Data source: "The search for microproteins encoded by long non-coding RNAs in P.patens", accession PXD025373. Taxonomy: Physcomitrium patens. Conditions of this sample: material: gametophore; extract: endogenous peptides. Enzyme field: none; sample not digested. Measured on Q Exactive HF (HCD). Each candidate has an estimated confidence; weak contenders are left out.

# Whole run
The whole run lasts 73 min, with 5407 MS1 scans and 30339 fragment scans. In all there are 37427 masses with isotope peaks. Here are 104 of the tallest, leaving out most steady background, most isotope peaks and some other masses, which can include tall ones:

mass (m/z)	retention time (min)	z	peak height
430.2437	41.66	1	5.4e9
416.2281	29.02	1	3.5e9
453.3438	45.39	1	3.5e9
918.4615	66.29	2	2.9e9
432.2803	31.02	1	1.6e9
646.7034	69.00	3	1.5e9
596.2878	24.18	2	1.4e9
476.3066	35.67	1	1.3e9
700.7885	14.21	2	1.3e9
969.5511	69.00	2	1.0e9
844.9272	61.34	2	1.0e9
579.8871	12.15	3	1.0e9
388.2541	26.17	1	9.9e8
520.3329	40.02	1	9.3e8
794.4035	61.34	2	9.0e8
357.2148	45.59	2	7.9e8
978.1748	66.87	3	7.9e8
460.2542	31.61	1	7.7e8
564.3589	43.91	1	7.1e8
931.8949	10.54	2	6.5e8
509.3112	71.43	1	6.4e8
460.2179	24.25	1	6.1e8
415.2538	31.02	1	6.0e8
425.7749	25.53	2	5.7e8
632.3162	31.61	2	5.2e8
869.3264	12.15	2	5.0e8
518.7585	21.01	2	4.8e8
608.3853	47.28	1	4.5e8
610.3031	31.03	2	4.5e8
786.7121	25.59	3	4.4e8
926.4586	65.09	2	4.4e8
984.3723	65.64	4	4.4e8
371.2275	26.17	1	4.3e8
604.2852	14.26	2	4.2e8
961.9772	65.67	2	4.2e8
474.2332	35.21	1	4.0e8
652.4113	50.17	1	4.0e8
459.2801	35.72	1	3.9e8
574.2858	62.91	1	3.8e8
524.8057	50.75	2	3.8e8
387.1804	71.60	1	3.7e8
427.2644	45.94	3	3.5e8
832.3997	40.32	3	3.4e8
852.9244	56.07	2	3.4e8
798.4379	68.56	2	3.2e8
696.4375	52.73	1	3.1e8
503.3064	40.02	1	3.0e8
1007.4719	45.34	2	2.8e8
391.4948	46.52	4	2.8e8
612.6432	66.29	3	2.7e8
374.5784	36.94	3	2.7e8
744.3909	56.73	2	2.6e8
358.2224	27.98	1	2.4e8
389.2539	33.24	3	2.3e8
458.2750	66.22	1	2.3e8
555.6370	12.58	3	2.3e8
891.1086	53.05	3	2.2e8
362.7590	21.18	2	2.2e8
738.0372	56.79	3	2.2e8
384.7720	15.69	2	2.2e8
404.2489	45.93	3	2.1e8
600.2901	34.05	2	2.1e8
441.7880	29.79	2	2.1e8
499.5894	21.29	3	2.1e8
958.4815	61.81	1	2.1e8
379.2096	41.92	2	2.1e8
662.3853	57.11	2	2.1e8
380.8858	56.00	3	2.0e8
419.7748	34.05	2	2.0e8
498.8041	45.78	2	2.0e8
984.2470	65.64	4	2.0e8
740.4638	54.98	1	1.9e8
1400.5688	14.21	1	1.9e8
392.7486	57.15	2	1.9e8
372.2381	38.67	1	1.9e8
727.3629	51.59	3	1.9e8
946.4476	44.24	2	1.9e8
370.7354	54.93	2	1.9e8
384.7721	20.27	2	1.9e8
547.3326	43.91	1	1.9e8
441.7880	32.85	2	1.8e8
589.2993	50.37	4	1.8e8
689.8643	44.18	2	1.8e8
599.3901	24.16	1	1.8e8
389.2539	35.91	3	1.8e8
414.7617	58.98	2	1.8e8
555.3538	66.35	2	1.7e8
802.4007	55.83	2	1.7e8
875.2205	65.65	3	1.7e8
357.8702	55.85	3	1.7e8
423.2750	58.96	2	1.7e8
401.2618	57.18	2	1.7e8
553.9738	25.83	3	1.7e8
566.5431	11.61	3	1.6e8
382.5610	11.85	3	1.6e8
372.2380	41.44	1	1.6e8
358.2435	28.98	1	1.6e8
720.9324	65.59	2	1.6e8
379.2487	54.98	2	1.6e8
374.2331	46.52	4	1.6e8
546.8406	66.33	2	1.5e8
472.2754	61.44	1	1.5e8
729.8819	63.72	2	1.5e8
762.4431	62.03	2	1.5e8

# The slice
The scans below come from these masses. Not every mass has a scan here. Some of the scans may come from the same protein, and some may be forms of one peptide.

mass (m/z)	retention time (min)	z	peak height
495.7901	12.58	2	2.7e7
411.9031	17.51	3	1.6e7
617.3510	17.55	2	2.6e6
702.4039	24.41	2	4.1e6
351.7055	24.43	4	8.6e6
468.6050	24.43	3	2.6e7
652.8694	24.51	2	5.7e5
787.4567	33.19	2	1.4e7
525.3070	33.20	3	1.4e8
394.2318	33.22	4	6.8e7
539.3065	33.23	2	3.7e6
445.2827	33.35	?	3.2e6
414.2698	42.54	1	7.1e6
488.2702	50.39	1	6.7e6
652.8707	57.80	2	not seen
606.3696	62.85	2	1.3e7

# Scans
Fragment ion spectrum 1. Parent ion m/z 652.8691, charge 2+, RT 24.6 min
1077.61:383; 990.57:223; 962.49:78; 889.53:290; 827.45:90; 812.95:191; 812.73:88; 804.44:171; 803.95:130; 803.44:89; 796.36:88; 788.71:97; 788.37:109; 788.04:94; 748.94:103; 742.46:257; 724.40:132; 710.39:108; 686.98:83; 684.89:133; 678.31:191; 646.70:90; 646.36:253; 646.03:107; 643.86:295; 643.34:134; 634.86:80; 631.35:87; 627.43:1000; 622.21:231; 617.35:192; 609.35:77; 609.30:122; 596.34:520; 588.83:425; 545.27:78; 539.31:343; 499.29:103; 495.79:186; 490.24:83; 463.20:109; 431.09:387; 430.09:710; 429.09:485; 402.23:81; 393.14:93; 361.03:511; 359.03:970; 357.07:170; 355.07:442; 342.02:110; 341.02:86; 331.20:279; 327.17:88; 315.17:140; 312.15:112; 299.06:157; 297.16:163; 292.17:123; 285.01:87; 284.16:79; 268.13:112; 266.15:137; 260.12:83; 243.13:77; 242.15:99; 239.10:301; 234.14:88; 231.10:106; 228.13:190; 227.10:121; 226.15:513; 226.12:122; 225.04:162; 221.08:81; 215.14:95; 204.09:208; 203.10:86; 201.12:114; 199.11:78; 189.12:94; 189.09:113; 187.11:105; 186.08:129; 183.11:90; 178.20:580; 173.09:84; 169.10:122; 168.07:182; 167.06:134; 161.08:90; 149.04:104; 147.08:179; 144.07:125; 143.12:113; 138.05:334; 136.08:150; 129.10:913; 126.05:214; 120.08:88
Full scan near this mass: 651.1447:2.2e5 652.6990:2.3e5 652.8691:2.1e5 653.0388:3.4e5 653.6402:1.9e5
Peak assignments: y5 (627.43); y6 (742.46); y7 (889.53); y8 (990.57); y8^2 (495.79); y9 (1077.61); y9^2 (539.31); y11^2 (617.35); b3 (228.13); b4 (315.17); b7 (678.31); y1-18 (129.10); b4-18 (297.16); b6-18 (545.27); parent-18^2 (643.86); DPV internal (312.15); imm F (120.08)
ID: AGVSTFDPVKRK
Certainty: high
Protein: Ultraviolet-B-repressible protein (PHYPA_007818, A0A2K1KK46)
Likely also present: ESIQKGVKFVQNPPAPKS [z=3] - y2 (234.14); y3 (331.20); y4 (402.23); y5 (499.29); y6 (596.34); b6 (643.34); y7 (710.39)

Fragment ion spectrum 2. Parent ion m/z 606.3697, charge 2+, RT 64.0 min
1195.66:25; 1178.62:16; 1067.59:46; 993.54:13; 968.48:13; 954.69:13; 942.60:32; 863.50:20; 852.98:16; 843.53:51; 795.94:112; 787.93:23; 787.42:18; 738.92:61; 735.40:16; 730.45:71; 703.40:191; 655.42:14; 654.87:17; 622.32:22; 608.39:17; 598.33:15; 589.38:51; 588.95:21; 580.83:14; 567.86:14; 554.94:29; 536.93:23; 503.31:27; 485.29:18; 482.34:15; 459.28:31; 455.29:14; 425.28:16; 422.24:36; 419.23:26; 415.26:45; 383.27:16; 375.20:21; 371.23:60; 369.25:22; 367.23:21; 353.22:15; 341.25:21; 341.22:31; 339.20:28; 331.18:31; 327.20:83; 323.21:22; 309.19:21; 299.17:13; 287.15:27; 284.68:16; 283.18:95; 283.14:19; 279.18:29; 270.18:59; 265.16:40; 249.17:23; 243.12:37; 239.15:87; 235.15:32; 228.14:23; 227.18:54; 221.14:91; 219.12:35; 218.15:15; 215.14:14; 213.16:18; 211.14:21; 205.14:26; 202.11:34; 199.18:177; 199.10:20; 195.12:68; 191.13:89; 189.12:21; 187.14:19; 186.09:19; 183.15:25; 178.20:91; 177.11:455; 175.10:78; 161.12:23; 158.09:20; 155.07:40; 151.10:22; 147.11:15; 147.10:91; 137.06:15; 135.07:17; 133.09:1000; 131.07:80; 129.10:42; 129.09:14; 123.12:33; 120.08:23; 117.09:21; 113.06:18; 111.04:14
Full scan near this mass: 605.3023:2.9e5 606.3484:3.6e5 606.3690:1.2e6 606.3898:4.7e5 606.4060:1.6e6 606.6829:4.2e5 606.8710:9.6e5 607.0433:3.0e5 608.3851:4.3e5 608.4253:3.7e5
Peak assignments: no ion series assigned
ID: no peptide assigned
Seems to contain ions of: IINAPLQGFKIAEGFAK [z=3] - y1 (147.11); y2 (218.15); b2 (227.18); b3 (341.22); y4 (422.24); y6 (622.32); y7 (735.40); y8 (863.50); y10 (1067.59)

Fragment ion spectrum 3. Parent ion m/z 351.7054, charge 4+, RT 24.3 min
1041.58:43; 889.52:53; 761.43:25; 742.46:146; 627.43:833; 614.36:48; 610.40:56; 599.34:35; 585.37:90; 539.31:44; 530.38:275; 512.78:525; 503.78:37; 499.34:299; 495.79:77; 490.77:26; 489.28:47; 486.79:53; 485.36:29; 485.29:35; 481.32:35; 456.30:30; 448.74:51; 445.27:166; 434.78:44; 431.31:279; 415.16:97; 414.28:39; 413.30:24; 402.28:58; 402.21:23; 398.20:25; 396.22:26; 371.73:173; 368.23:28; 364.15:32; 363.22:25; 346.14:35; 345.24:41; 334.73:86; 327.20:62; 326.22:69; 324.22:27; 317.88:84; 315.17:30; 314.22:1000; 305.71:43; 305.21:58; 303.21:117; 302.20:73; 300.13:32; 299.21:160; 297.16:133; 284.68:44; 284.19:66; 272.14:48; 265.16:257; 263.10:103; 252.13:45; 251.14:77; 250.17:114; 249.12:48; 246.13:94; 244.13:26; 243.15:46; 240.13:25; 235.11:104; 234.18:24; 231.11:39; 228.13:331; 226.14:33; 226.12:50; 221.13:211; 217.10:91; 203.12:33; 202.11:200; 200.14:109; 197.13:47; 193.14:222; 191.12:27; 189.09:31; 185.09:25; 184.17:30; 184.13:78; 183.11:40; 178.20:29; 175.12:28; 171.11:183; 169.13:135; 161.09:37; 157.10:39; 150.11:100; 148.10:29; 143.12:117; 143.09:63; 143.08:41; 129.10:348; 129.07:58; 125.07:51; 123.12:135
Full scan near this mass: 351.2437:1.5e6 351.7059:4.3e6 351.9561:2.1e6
Compared with scan 1, the neutral mass is about 99.07 Da heavier. Shared peaks include scan 1's y5, y6, y7, y8^2 and y9^2. Moved by the same mass: scan 1's b3 to 327.20 (b4 here).
Peak assignments: y2 (303.21); y3 (431.31); y4 (530.38); y5 (627.43); y5^2 (314.22); y6 (742.46); y6^2 (371.73); y7 (889.52); y7^2 (445.27); y8^2 (495.79); y9^2 (539.31); b2 (171.11); b3 (228.13); b4 (327.20); y1-18 (129.10); y3-18 (413.30); y3-17 (414.28); y5-17 (610.40); y5-17^2 (305.71); y6-17^2 (363.22); y8-18^2 (486.79); b5-18 (396.22); a2 (143.12); a3 (200.14); a4 (299.21); AG internal (129.07); GV internal (157.10); ST-28 internal (161.09); PV-28 internal (169.13); ST internal (189.09); PV internal (197.13); TF-28 internal (221.13); GVS-18 internal (226.12); TF-18 internal (231.11); FD-28 internal (235.11); GVS internal (244.13); TF internal (249.12); FD internal (263.10); AGVS internal (315.17); TFD-18 internal (346.14); TFD internal (364.15); PVKR internal (481.32)
ID: VAGVSTFDPVKRK
Certainty: high
Protein: Ultraviolet-B-repressible protein (PHYPA_007818, A0A2K1KK46)

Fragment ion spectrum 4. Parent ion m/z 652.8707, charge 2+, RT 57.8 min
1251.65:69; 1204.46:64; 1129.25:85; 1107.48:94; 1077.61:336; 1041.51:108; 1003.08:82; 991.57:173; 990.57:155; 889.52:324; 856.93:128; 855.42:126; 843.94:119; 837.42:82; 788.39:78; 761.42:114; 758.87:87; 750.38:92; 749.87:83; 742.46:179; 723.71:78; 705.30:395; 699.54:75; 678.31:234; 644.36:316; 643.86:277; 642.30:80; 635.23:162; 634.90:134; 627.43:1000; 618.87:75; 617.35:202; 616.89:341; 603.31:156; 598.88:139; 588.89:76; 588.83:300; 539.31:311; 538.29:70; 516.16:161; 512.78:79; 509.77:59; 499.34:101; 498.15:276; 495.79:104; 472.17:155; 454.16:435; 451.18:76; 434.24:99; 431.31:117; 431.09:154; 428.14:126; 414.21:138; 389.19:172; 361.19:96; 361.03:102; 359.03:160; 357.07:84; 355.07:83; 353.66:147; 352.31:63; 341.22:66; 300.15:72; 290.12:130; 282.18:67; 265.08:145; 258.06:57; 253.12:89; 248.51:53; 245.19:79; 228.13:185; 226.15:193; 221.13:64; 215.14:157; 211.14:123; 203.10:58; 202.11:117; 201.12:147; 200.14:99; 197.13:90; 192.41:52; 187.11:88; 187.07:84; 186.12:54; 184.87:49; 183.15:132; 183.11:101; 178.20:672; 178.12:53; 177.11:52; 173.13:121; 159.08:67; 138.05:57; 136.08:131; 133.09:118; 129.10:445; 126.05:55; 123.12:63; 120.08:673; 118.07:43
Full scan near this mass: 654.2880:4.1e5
Same precursor as scan 1, but 33 min later. Recurring here: scan 1's y5, y6, y7, y8, y8^2, y9, y9^2 and y11^2.
Peak assignments: y3 (431.31); y5 (627.43); y6 (742.46); y7 (889.52); y8 (990.57); y8^2 (495.79); y9 (1077.61); y9^2 (539.31); y11^2 (617.35); b3 (228.13); b7 (678.31); y1-18 (129.10); a3 (200.14); parent-18^2 (643.86); STFD internal (451.18); imm F (120.08); parent-18^2 iso1 (644.36); y8 iso1 (991.57)
ID: AGVSTFDPVKRK
Certainty: high
Protein: Ultraviolet-B-repressible protein (PHYPA_007818, A0A2K1KK46)

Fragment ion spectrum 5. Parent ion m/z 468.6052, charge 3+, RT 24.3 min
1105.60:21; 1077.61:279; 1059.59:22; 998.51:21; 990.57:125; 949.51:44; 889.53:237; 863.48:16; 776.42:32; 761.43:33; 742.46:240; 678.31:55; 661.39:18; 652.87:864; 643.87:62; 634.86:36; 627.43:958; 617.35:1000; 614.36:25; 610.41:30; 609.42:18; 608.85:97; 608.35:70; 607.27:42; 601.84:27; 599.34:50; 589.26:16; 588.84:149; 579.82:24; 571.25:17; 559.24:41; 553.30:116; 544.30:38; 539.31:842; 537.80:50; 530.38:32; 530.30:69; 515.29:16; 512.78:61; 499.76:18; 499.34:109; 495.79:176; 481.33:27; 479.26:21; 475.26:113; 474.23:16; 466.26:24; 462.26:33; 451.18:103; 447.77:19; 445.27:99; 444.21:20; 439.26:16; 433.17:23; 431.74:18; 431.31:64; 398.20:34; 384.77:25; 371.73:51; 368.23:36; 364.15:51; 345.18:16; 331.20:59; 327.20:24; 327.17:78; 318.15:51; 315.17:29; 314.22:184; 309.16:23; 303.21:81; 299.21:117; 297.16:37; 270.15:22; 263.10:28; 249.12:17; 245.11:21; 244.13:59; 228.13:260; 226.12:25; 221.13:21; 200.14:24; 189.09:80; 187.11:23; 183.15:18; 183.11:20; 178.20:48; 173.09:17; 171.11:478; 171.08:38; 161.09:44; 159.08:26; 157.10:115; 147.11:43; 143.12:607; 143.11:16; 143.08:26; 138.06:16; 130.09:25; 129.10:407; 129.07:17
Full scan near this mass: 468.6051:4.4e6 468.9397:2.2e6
Same neutral mass as scan 3, in a different charge state and at about the same time. Recurring here: that scan's y5, y5^2, y6, y6^2, y7, y7^2, y8^2 and y9^2.
Peak assignments: y1 (147.11); y2 (303.21); y3 (431.31); y4 (530.38); y5 (627.43); y5^2 (314.22); y6 (742.46); y6^2 (371.73); y7 (889.53); y7^2 (445.27); y8 (990.57); y8^2 (495.79); y9 (1077.61); y9^2 (539.31); y10^2 (588.84); y11^2 (617.35); y12^2 (652.87); b2 (171.11); b3 (228.13); b4 (327.20); y1-18 (129.10); y1-17 (130.09); y5-17 (610.41); y9-18 (1059.59); y9-18^2 (530.30); y11-18^2 (608.35); y12-18^2 (643.87); a2 (143.12); a3 (200.14); a4 (299.21); AG internal (129.07); GV internal (157.10); ST-28 internal (161.09); ST-18 internal (171.08); VS internal (187.11); ST internal (189.09); TF-28 internal (221.13); GVS-18 internal (226.12); GVS internal (244.13); TF internal (249.12); FD internal (263.10); AGVS internal (315.17); GVST internal (345.18); TFD internal (364.15); STFD internal (451.18); PVKR internal (481.33); y11-18^2 iso1 (608.85)
ID: VAGVSTFDPVKRK
Certainty: high
Protein: Ultraviolet-B-repressible protein (PHYPA_007818, A0A2K1KK46)

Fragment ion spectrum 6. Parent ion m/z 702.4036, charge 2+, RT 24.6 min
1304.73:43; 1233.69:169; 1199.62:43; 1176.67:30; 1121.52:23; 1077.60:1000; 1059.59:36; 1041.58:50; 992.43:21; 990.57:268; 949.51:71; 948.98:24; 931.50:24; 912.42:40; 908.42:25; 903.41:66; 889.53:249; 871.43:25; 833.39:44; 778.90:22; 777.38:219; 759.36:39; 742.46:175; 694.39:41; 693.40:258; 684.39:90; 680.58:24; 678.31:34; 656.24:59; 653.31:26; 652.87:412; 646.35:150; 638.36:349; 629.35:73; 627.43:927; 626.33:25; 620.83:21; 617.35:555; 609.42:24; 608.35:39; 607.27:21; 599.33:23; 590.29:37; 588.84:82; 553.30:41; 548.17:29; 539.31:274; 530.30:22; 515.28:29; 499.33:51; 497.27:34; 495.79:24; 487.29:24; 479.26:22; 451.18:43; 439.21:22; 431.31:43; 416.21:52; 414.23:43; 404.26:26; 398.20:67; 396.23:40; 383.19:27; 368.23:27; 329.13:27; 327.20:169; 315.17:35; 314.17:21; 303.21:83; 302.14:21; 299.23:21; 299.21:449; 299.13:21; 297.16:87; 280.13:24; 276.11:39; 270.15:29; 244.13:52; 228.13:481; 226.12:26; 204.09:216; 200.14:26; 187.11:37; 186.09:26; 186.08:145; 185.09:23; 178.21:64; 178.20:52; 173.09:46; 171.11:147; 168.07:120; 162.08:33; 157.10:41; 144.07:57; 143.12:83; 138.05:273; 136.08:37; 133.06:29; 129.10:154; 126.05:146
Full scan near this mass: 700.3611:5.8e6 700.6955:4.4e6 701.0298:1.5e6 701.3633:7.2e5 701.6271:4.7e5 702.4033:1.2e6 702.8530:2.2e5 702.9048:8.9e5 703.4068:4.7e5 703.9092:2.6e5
The same neutral mass as scan 3, in a different charge state and at about the same time. The peaks in common include that scan's b4, y2, y3, y5, y6, y7, y8^2 and y9^2.
Peak assignments: y2 (303.21); y3 (431.31); y5 (627.43); y6 (742.46); y7 (889.53); y8 (990.57); y8^2 (495.79); y9 (1077.60); y9^2 (539.31); y10 (1176.67); y10^2 (588.84); y11 (1233.69); y11^2 (617.35); y12 (1304.73); y12^2 (652.87); b2 (171.11); b3 (228.13); b4 (327.20); b5 (414.23); b6 (515.28); b8 (777.38); b12^2 (629.35); y1-18 (129.10); y9-18 (1059.59); y9-18^2 (530.30); y11-18^2 (608.35); b5-18 (396.23); b6-18 (497.27); b8-18 (759.36); b12-17^2 (620.83); a2 (143.12); a3 (200.14); a4 (299.21); parent-18^2 (693.40); GV internal (157.10); VS internal (187.11); GVS-18 internal (226.12); GVS internal (244.13); AGVS internal (315.17); STFD internal (451.18)
ID: VAGVSTFDPVKRK
Certainty: high
Protein: Ultraviolet-B-repressible protein (PHYPA_007818, A0A2K1KK46)

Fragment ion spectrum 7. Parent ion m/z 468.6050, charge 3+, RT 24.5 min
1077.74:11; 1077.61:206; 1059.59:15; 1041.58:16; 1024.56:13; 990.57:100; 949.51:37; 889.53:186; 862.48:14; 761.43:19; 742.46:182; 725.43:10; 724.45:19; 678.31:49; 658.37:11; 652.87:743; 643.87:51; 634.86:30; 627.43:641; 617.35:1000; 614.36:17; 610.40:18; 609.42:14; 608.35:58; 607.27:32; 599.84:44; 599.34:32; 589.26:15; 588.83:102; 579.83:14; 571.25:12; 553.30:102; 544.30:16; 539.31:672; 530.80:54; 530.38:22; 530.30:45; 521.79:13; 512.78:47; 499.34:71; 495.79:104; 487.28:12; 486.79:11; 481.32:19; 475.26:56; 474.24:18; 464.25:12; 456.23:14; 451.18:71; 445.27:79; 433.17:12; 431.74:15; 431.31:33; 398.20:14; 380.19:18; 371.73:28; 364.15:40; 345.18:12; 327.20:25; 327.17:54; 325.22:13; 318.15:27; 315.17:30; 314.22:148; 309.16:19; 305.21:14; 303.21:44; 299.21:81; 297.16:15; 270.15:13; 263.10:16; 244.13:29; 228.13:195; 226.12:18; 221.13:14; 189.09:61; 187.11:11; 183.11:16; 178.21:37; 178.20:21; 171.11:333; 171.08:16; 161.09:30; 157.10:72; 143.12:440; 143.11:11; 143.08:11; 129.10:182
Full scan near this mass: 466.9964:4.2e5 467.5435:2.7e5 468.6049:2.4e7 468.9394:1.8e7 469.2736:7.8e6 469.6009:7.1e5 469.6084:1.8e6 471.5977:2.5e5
The same neutral mass as scan 6, in a different charge state and at about the same time. The peaks in common include scan 6's y6, y7, y8, y8^2, y9, y9^2, y11^2 and y12^2.
Peak assignments: y2 (303.21); y3 (431.31); y4 (530.38); y5 (627.43); y5^2 (314.22); y6 (742.46); y6^2 (371.73); y7 (889.53); y7^2 (445.27); y8 (990.57); y8^2 (495.79); y9 (1077.61); y9^2 (539.31); y11^2 (617.35); y12^2 (652.87); b2 (171.11); b3 (228.13); b4 (327.20); y1-18 (129.10); y5-17 (610.40); y6-18 (724.45); y6-17 (725.43); y8-18^2 (486.79); y9-18 (1059.59); y9-18^2 (530.30); y11-18^2 (608.35); y12-18^2 (643.87); a2 (143.12); a4 (299.21); GV internal (157.10); ST-28 internal (161.09); ST-18 internal (171.08); VS internal (187.11); ST internal (189.09); GVS-18 internal (226.12); GVS internal (244.13); FD internal (263.10); AGVS internal (315.17); PVK internal (325.22); GVST internal (345.18); TFD internal (364.15); STFD internal (451.18); PVKR internal (481.32); y8-18^2 iso1 (487.28); y9-18^2 iso1 (530.80)
ID: VAGVSTFDPVKRK
Certainty: high
Protein: Ultraviolet-B-repressible protein (PHYPA_007818, A0A2K1KK46)

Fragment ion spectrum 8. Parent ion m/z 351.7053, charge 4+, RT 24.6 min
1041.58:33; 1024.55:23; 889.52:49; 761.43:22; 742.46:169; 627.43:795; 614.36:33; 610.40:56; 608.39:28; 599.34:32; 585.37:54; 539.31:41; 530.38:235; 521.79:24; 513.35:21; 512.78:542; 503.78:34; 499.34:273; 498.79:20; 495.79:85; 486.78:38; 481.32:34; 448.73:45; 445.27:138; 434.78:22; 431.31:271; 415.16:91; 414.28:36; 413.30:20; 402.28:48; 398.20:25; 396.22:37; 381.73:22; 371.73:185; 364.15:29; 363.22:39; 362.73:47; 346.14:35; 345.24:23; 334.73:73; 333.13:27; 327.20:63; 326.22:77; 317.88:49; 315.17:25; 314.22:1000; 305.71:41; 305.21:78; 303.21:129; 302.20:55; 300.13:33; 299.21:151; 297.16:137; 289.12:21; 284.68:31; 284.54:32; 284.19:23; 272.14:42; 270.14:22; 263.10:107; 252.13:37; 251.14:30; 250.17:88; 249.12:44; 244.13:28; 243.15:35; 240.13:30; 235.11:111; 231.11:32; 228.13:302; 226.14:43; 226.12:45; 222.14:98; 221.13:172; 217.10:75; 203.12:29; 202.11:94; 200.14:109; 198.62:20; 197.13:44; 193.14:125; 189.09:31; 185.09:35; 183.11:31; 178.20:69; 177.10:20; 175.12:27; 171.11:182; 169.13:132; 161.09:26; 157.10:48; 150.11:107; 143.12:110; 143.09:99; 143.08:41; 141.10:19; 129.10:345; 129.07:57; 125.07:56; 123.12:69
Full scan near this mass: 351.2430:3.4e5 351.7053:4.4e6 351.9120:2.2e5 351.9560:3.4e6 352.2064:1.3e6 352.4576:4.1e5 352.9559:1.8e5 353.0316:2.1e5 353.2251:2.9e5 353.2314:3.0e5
The same precursor as scan 3 and at about the same time. Recurring here: that scan's y5, y5^2, y6, y6^2, y7, y7^2, y8^2 and y9^2.
Peak assignments: y2 (303.21); y3 (431.31); y4 (530.38); y5 (627.43); y5^2 (314.22); y6 (742.46); y6^2 (371.73); y7 (889.52); y7^2 (445.27); y8^2 (495.79); y9^2 (539.31); b2 (171.11); b3 (228.13); b4 (327.20); y1-18 (129.10); y3-18 (413.30); y3-17 (414.28); y4-17 (513.35); y5-17 (610.40); y5-17^2 (305.71); y6-18^2 (362.73); y6-17^2 (363.22); y8-18^2 (486.78); b5-18 (396.22); a2 (143.12); a3 (200.14); a4 (299.21); AG internal (129.07); GV internal (157.10); ST-28 internal (161.09); PV-28 internal (169.13); ST internal (189.09); PV internal (197.13); TF-28 internal (221.13); GVS-18 internal (226.12); TF-18 internal (231.11); FD-28 internal (235.11); GVS internal (244.13); TF internal (249.12); FD internal (263.10); AGVS internal (315.17); TFD-18 internal (346.14); TFD internal (364.15); PVKR internal (481.32)
ID: VAGVSTFDPVKRK
Certainty: high
Protein: Ultraviolet-B-repressible protein (PHYPA_007818, A0A2K1KK46)

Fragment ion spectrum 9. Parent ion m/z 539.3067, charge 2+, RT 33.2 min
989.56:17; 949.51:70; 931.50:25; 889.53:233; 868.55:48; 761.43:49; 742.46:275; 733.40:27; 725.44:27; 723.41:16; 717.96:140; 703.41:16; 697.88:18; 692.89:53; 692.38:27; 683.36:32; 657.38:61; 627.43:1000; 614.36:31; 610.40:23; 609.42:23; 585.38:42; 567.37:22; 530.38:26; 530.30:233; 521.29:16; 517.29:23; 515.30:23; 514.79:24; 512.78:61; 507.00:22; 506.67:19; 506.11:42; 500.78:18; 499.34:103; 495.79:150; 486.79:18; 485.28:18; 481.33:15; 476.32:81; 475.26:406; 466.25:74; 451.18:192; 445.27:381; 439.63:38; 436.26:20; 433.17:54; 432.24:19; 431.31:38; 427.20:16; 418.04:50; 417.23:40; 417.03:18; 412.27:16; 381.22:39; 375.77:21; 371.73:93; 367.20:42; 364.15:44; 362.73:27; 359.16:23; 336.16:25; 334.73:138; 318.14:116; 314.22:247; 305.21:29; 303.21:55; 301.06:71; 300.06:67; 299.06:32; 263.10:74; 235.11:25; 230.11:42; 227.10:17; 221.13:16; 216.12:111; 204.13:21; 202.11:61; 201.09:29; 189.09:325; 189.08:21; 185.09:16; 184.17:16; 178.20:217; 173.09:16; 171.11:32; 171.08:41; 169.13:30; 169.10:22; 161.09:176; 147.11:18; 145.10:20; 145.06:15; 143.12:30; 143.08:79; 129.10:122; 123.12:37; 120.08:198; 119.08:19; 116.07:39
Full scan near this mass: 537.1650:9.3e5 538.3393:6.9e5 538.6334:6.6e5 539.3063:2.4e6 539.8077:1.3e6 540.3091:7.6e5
Compared with scan 1, the neutral mass is about 227.12 Da lighter. Shared peaks include that scan's y5, y6, y7 and y8^2. Shifted by that mass: that scan's b7 to 451.18 (b4 here).
Peak assignments: y1 (147.11); y2 (303.21); y3 (431.31); y4 (530.38); y5 (627.43); y5^2 (314.22); y6 (742.46); y6^2 (371.73); y7 (889.53); y7^2 (445.27); y8^2 (495.79); b2 (189.09); b3 (336.16); b4 (451.18); b8 (931.50); b8^2 (466.25); y1-18 (129.10); y5-17 (610.40); y6-17 (725.44); y6-18^2 (362.73); y7-18^2 (436.26); y8-18^2 (486.79); b2-18 (171.08); b3-18 (318.14); b4-18 (433.17); a2 (161.09); parent-18^2 (530.30); FD-28 internal (235.11); FD internal (263.10); TFD internal (364.15); PVKR internal (481.33); imm F (120.08)
ID: STFDPVKRK
Certainty: high
Protein: Ultraviolet-B-repressible protein (PHYPA_007818, A0A2K1KK46)

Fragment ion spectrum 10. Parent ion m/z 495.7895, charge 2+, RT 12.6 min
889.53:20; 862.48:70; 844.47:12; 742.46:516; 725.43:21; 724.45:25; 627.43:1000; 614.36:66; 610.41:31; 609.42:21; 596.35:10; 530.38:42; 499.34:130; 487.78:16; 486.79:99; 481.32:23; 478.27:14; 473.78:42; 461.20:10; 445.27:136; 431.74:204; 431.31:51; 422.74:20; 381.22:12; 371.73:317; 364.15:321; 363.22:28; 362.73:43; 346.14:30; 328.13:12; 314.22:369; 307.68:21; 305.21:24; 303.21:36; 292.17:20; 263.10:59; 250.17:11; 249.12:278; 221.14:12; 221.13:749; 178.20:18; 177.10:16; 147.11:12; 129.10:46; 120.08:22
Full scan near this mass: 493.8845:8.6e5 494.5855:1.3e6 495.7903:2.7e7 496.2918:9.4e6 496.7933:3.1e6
Compared with scan 9, this peptide measures about 87.03 Da lighter. Recurring here: scan 9's y3, y4, y5, y5^2, y6, y6^2, y7 and y7^2. Shifted by that mass, divided by the ion's charge: that scan's b3 to 249.12 (b2 here), b4 to 364.15 (b3 here), b8 to 844.47 (b7 here), b8^2 to 422.74 (b7^2 here).
Peak assignments: y1 (147.11); y2 (303.21); y3 (431.31); y4 (530.38); y5 (627.43); y5^2 (314.22); y6 (742.46); y6^2 (371.73); y7 (889.53); y7^2 (445.27); b2 (249.12); b3 (364.15); b4 (461.20); b7 (844.47); b7^2 (422.74); y1-18 (129.10); y5-17 (610.41); y6-18 (724.45); y6-17 (725.43); y6-18^2 (362.73); y6-17^2 (363.22); b3-18 (346.14); a2 (221.13); parent-18^2 (486.79); FD internal (263.10); PVKR internal (481.32); imm F (120.08)
ID: TFDPVKRK
Certainty: high
Protein: Ultraviolet-B-repressible protein (PHYPA_007818, A0A2K1KK46)

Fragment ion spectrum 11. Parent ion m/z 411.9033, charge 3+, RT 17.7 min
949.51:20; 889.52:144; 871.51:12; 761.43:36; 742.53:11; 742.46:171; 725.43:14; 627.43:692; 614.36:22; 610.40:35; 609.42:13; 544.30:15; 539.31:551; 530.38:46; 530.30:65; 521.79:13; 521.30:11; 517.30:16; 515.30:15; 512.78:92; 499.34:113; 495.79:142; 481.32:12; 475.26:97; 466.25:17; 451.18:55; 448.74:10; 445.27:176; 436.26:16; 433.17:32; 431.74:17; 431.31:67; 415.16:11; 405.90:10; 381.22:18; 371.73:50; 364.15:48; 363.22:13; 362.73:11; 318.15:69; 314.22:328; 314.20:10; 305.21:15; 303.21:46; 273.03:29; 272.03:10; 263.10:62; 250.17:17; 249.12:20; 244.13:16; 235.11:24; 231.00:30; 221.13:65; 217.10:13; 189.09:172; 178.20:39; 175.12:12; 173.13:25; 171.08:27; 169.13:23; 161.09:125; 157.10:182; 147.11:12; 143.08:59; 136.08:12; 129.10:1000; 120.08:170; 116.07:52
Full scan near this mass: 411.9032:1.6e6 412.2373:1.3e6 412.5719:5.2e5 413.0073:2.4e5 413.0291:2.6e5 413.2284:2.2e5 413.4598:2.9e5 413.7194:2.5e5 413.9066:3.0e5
Relative to scan 1, this peptide measures about 71.04 Da lighter. Recurring here: scan 1's y5, y6, y7, y8^2 and y9^2. Moved by the same mass: scan 1's b3 to 157.10 (b2 here), b4 to 244.13 (b3 here).
Peak assignments: y1 (147.11); y2 (303.21); y3 (431.31); y4 (530.38); y5 (627.43); y5^2 (314.22); y6 (742.46); y6^2 (371.73); y7 (889.52); y7^2 (445.27); y8^2 (495.79); y9^2 (539.31); b2 (157.10); b3 (244.13); b9^2 (466.25); b10^2 (544.30); y5-17 (610.40); y6-17 (725.43); y6-18^2 (362.73); y6-17^2 (363.22); y7-18 (871.51); y7-18^2 (436.26); y9-18^2 (530.30); a2 (129.10); parent-18^3 (405.90); ST-28 internal (161.09); ST-18 internal (171.08); ST internal (189.09); TF-28 internal (221.13); FD-28 internal (235.11); TF internal (249.12); FD internal (263.10); TFD internal (364.15); STFD internal (451.18); PVKR internal (481.32); imm F (120.08)
ID: GVSTFDPVKRK
Certainty: high
Protein: Ultraviolet-B-repressible protein (PHYPA_007818, A0A2K1KK46)

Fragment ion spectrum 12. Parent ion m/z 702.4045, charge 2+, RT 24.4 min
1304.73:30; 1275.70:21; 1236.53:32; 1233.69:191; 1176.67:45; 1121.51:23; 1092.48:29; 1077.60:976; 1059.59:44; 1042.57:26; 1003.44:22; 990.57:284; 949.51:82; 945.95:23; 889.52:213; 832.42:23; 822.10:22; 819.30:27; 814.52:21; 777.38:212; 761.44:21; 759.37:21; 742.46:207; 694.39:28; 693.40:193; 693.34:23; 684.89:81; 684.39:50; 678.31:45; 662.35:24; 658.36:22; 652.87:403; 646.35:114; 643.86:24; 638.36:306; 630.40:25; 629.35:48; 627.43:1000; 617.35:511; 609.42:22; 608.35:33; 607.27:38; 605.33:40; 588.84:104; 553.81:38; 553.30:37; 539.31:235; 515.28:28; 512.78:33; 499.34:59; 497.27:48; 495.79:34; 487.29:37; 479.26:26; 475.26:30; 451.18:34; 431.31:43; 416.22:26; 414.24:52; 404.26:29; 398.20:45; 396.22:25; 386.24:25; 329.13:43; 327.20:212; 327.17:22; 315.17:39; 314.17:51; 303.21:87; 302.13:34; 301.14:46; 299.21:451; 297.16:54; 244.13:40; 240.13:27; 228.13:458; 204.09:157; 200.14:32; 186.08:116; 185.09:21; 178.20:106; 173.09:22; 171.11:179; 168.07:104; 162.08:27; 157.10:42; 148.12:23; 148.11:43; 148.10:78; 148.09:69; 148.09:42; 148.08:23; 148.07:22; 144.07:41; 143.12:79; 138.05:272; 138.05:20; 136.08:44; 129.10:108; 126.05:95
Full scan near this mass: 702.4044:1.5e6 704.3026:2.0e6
The same neutral mass as scan 5, in a different charge state and at about the same time. The peaks in common include scan 5's y7, y8, y8^2, y9, y9^2, y10^2, y11^2 and y12^2.
Peak assignments: y2 (303.21); y3 (431.31); y5 (627.43); y6 (742.46); y7 (889.52); y8 (990.57); y8^2 (495.79); y9 (1077.60); y9^2 (539.31); y10 (1176.67); y10^2 (588.84); y11 (1233.69); y11^2 (617.35); y12 (1304.73); y12^2 (652.87); b2 (171.11); b3 (228.13); b4 (327.20); b5 (414.24); b6 (515.28); b7 (662.35); b8 (777.38); b12^2 (629.35); y1-18 (129.10); y9-18 (1059.59); y11-18^2 (608.35); y12-18^2 (643.86); b5-18 (396.22); b6-18 (497.27); b8-18 (759.37); a2 (143.12); a3 (200.14); a4 (299.21); a5 (386.24); a6 (487.29); parent-18^2 (693.40); GV internal (157.10); GVS internal (244.13); AGVS internal (315.17); STFD internal (451.18)
ID: VAGVSTFDPVKRK
Certainty: high
Protein: Ultraviolet-B-repressible protein (PHYPA_007818, A0A2K1KK46)

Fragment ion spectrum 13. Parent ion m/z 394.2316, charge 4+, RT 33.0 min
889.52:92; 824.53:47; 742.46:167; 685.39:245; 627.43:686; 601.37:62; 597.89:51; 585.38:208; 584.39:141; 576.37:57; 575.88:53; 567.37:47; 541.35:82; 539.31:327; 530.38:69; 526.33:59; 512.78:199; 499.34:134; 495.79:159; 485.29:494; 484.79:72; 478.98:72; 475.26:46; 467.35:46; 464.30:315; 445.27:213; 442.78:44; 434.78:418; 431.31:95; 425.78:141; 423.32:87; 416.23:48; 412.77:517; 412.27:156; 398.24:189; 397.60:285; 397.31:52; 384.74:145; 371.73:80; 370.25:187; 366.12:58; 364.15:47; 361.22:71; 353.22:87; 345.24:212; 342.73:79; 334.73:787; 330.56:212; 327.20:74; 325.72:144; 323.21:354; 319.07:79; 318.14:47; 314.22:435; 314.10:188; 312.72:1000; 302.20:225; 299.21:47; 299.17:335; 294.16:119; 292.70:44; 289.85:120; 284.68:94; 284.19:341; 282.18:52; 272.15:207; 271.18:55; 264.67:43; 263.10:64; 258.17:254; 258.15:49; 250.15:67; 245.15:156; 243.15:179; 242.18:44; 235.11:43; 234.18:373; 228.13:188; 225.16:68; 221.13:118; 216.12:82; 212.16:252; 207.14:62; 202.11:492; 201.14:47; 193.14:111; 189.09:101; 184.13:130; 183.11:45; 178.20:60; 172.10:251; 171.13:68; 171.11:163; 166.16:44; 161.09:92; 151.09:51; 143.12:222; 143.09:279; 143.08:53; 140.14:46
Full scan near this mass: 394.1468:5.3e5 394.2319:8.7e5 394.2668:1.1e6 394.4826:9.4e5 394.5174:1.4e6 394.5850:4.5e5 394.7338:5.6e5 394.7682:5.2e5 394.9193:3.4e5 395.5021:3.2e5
Compared with scan 12, the neutral mass is about 170.10 Da heavier. The peaks in common include that scan's b2, y3, y5, y6, y7, y8^2 and y9^2. Shifted by that mass: scan 12's b3 to 398.24 (b5 here), b6 to 685.39 (b8 here).
Peak assignments: y3 (431.31); y4 (530.38); y5 (627.43); y5^2 (314.22); y6 (742.46); y6^2 (371.73); y7 (889.52); y7^2 (445.27); y8^2 (495.79); y9^2 (539.31); b2 (171.11); b5 (398.24); b8 (685.39); a2 (143.12); a5 (370.25); VAG internal (228.13); AVAG internal (299.17); VAGV internal (327.20); TFD internal (364.15)
ID: VAVAGVSTFDPVKRK
Certainty: high
Protein: Ultraviolet-B-repressible protein (PHYPA_007818, A0A2K1KK46)

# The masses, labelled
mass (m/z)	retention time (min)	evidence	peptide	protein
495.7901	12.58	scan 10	TFDPVKRK	Ultraviolet-B-repressible protein (A0A2K1KK46)
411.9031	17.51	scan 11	GVSTFDPVKRK	Ultraviolet-B-repressible protein (A0A2K1KK46)
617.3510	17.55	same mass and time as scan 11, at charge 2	GVSTFDPVKRK	Ultraviolet-B-repressible protein (A0A2K1KK46)
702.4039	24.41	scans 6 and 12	VAGVSTFDPVKRK	Ultraviolet-B-repressible protein (A0A2K1KK46)
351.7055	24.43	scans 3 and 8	VAGVSTFDPVKRK	Ultraviolet-B-repressible protein (A0A2K1KK46)
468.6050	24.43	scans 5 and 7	VAGVSTFDPVKRK	Ultraviolet-B-repressible protein (A0A2K1KK46)
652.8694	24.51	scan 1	AGVSTFDPVKRK	Ultraviolet-B-repressible protein (A0A2K1KK46)
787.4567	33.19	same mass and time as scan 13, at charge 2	VAVAGVSTFDPVKRK	Ultraviolet-B-repressible protein (A0A2K1KK46)
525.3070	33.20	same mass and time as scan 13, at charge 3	VAVAGVSTFDPVKRK	Ultraviolet-B-repressible protein (A0A2K1KK46)
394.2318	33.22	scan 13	VAVAGVSTFDPVKRK	Ultraviolet-B-repressible protein (A0A2K1KK46)
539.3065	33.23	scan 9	STFDPVKRK	Ultraviolet-B-repressible protein (A0A2K1KK46)
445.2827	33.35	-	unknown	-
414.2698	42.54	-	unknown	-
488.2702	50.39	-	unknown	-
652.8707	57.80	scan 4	AGVSTFDPVKRK	Ultraviolet-B-repressible protein (A0A2K1KK46)
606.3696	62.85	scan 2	unknown	-

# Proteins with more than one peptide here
- Scans 1, 3, 4, 5, 6, 7, 8, 9, 10, 11, 12 and 13: 6 peptides of Ultraviolet-B-repressible protein (PHYPA_007818, A0A2K1KK46). These scans cover residues 108-122 of its 122 residues.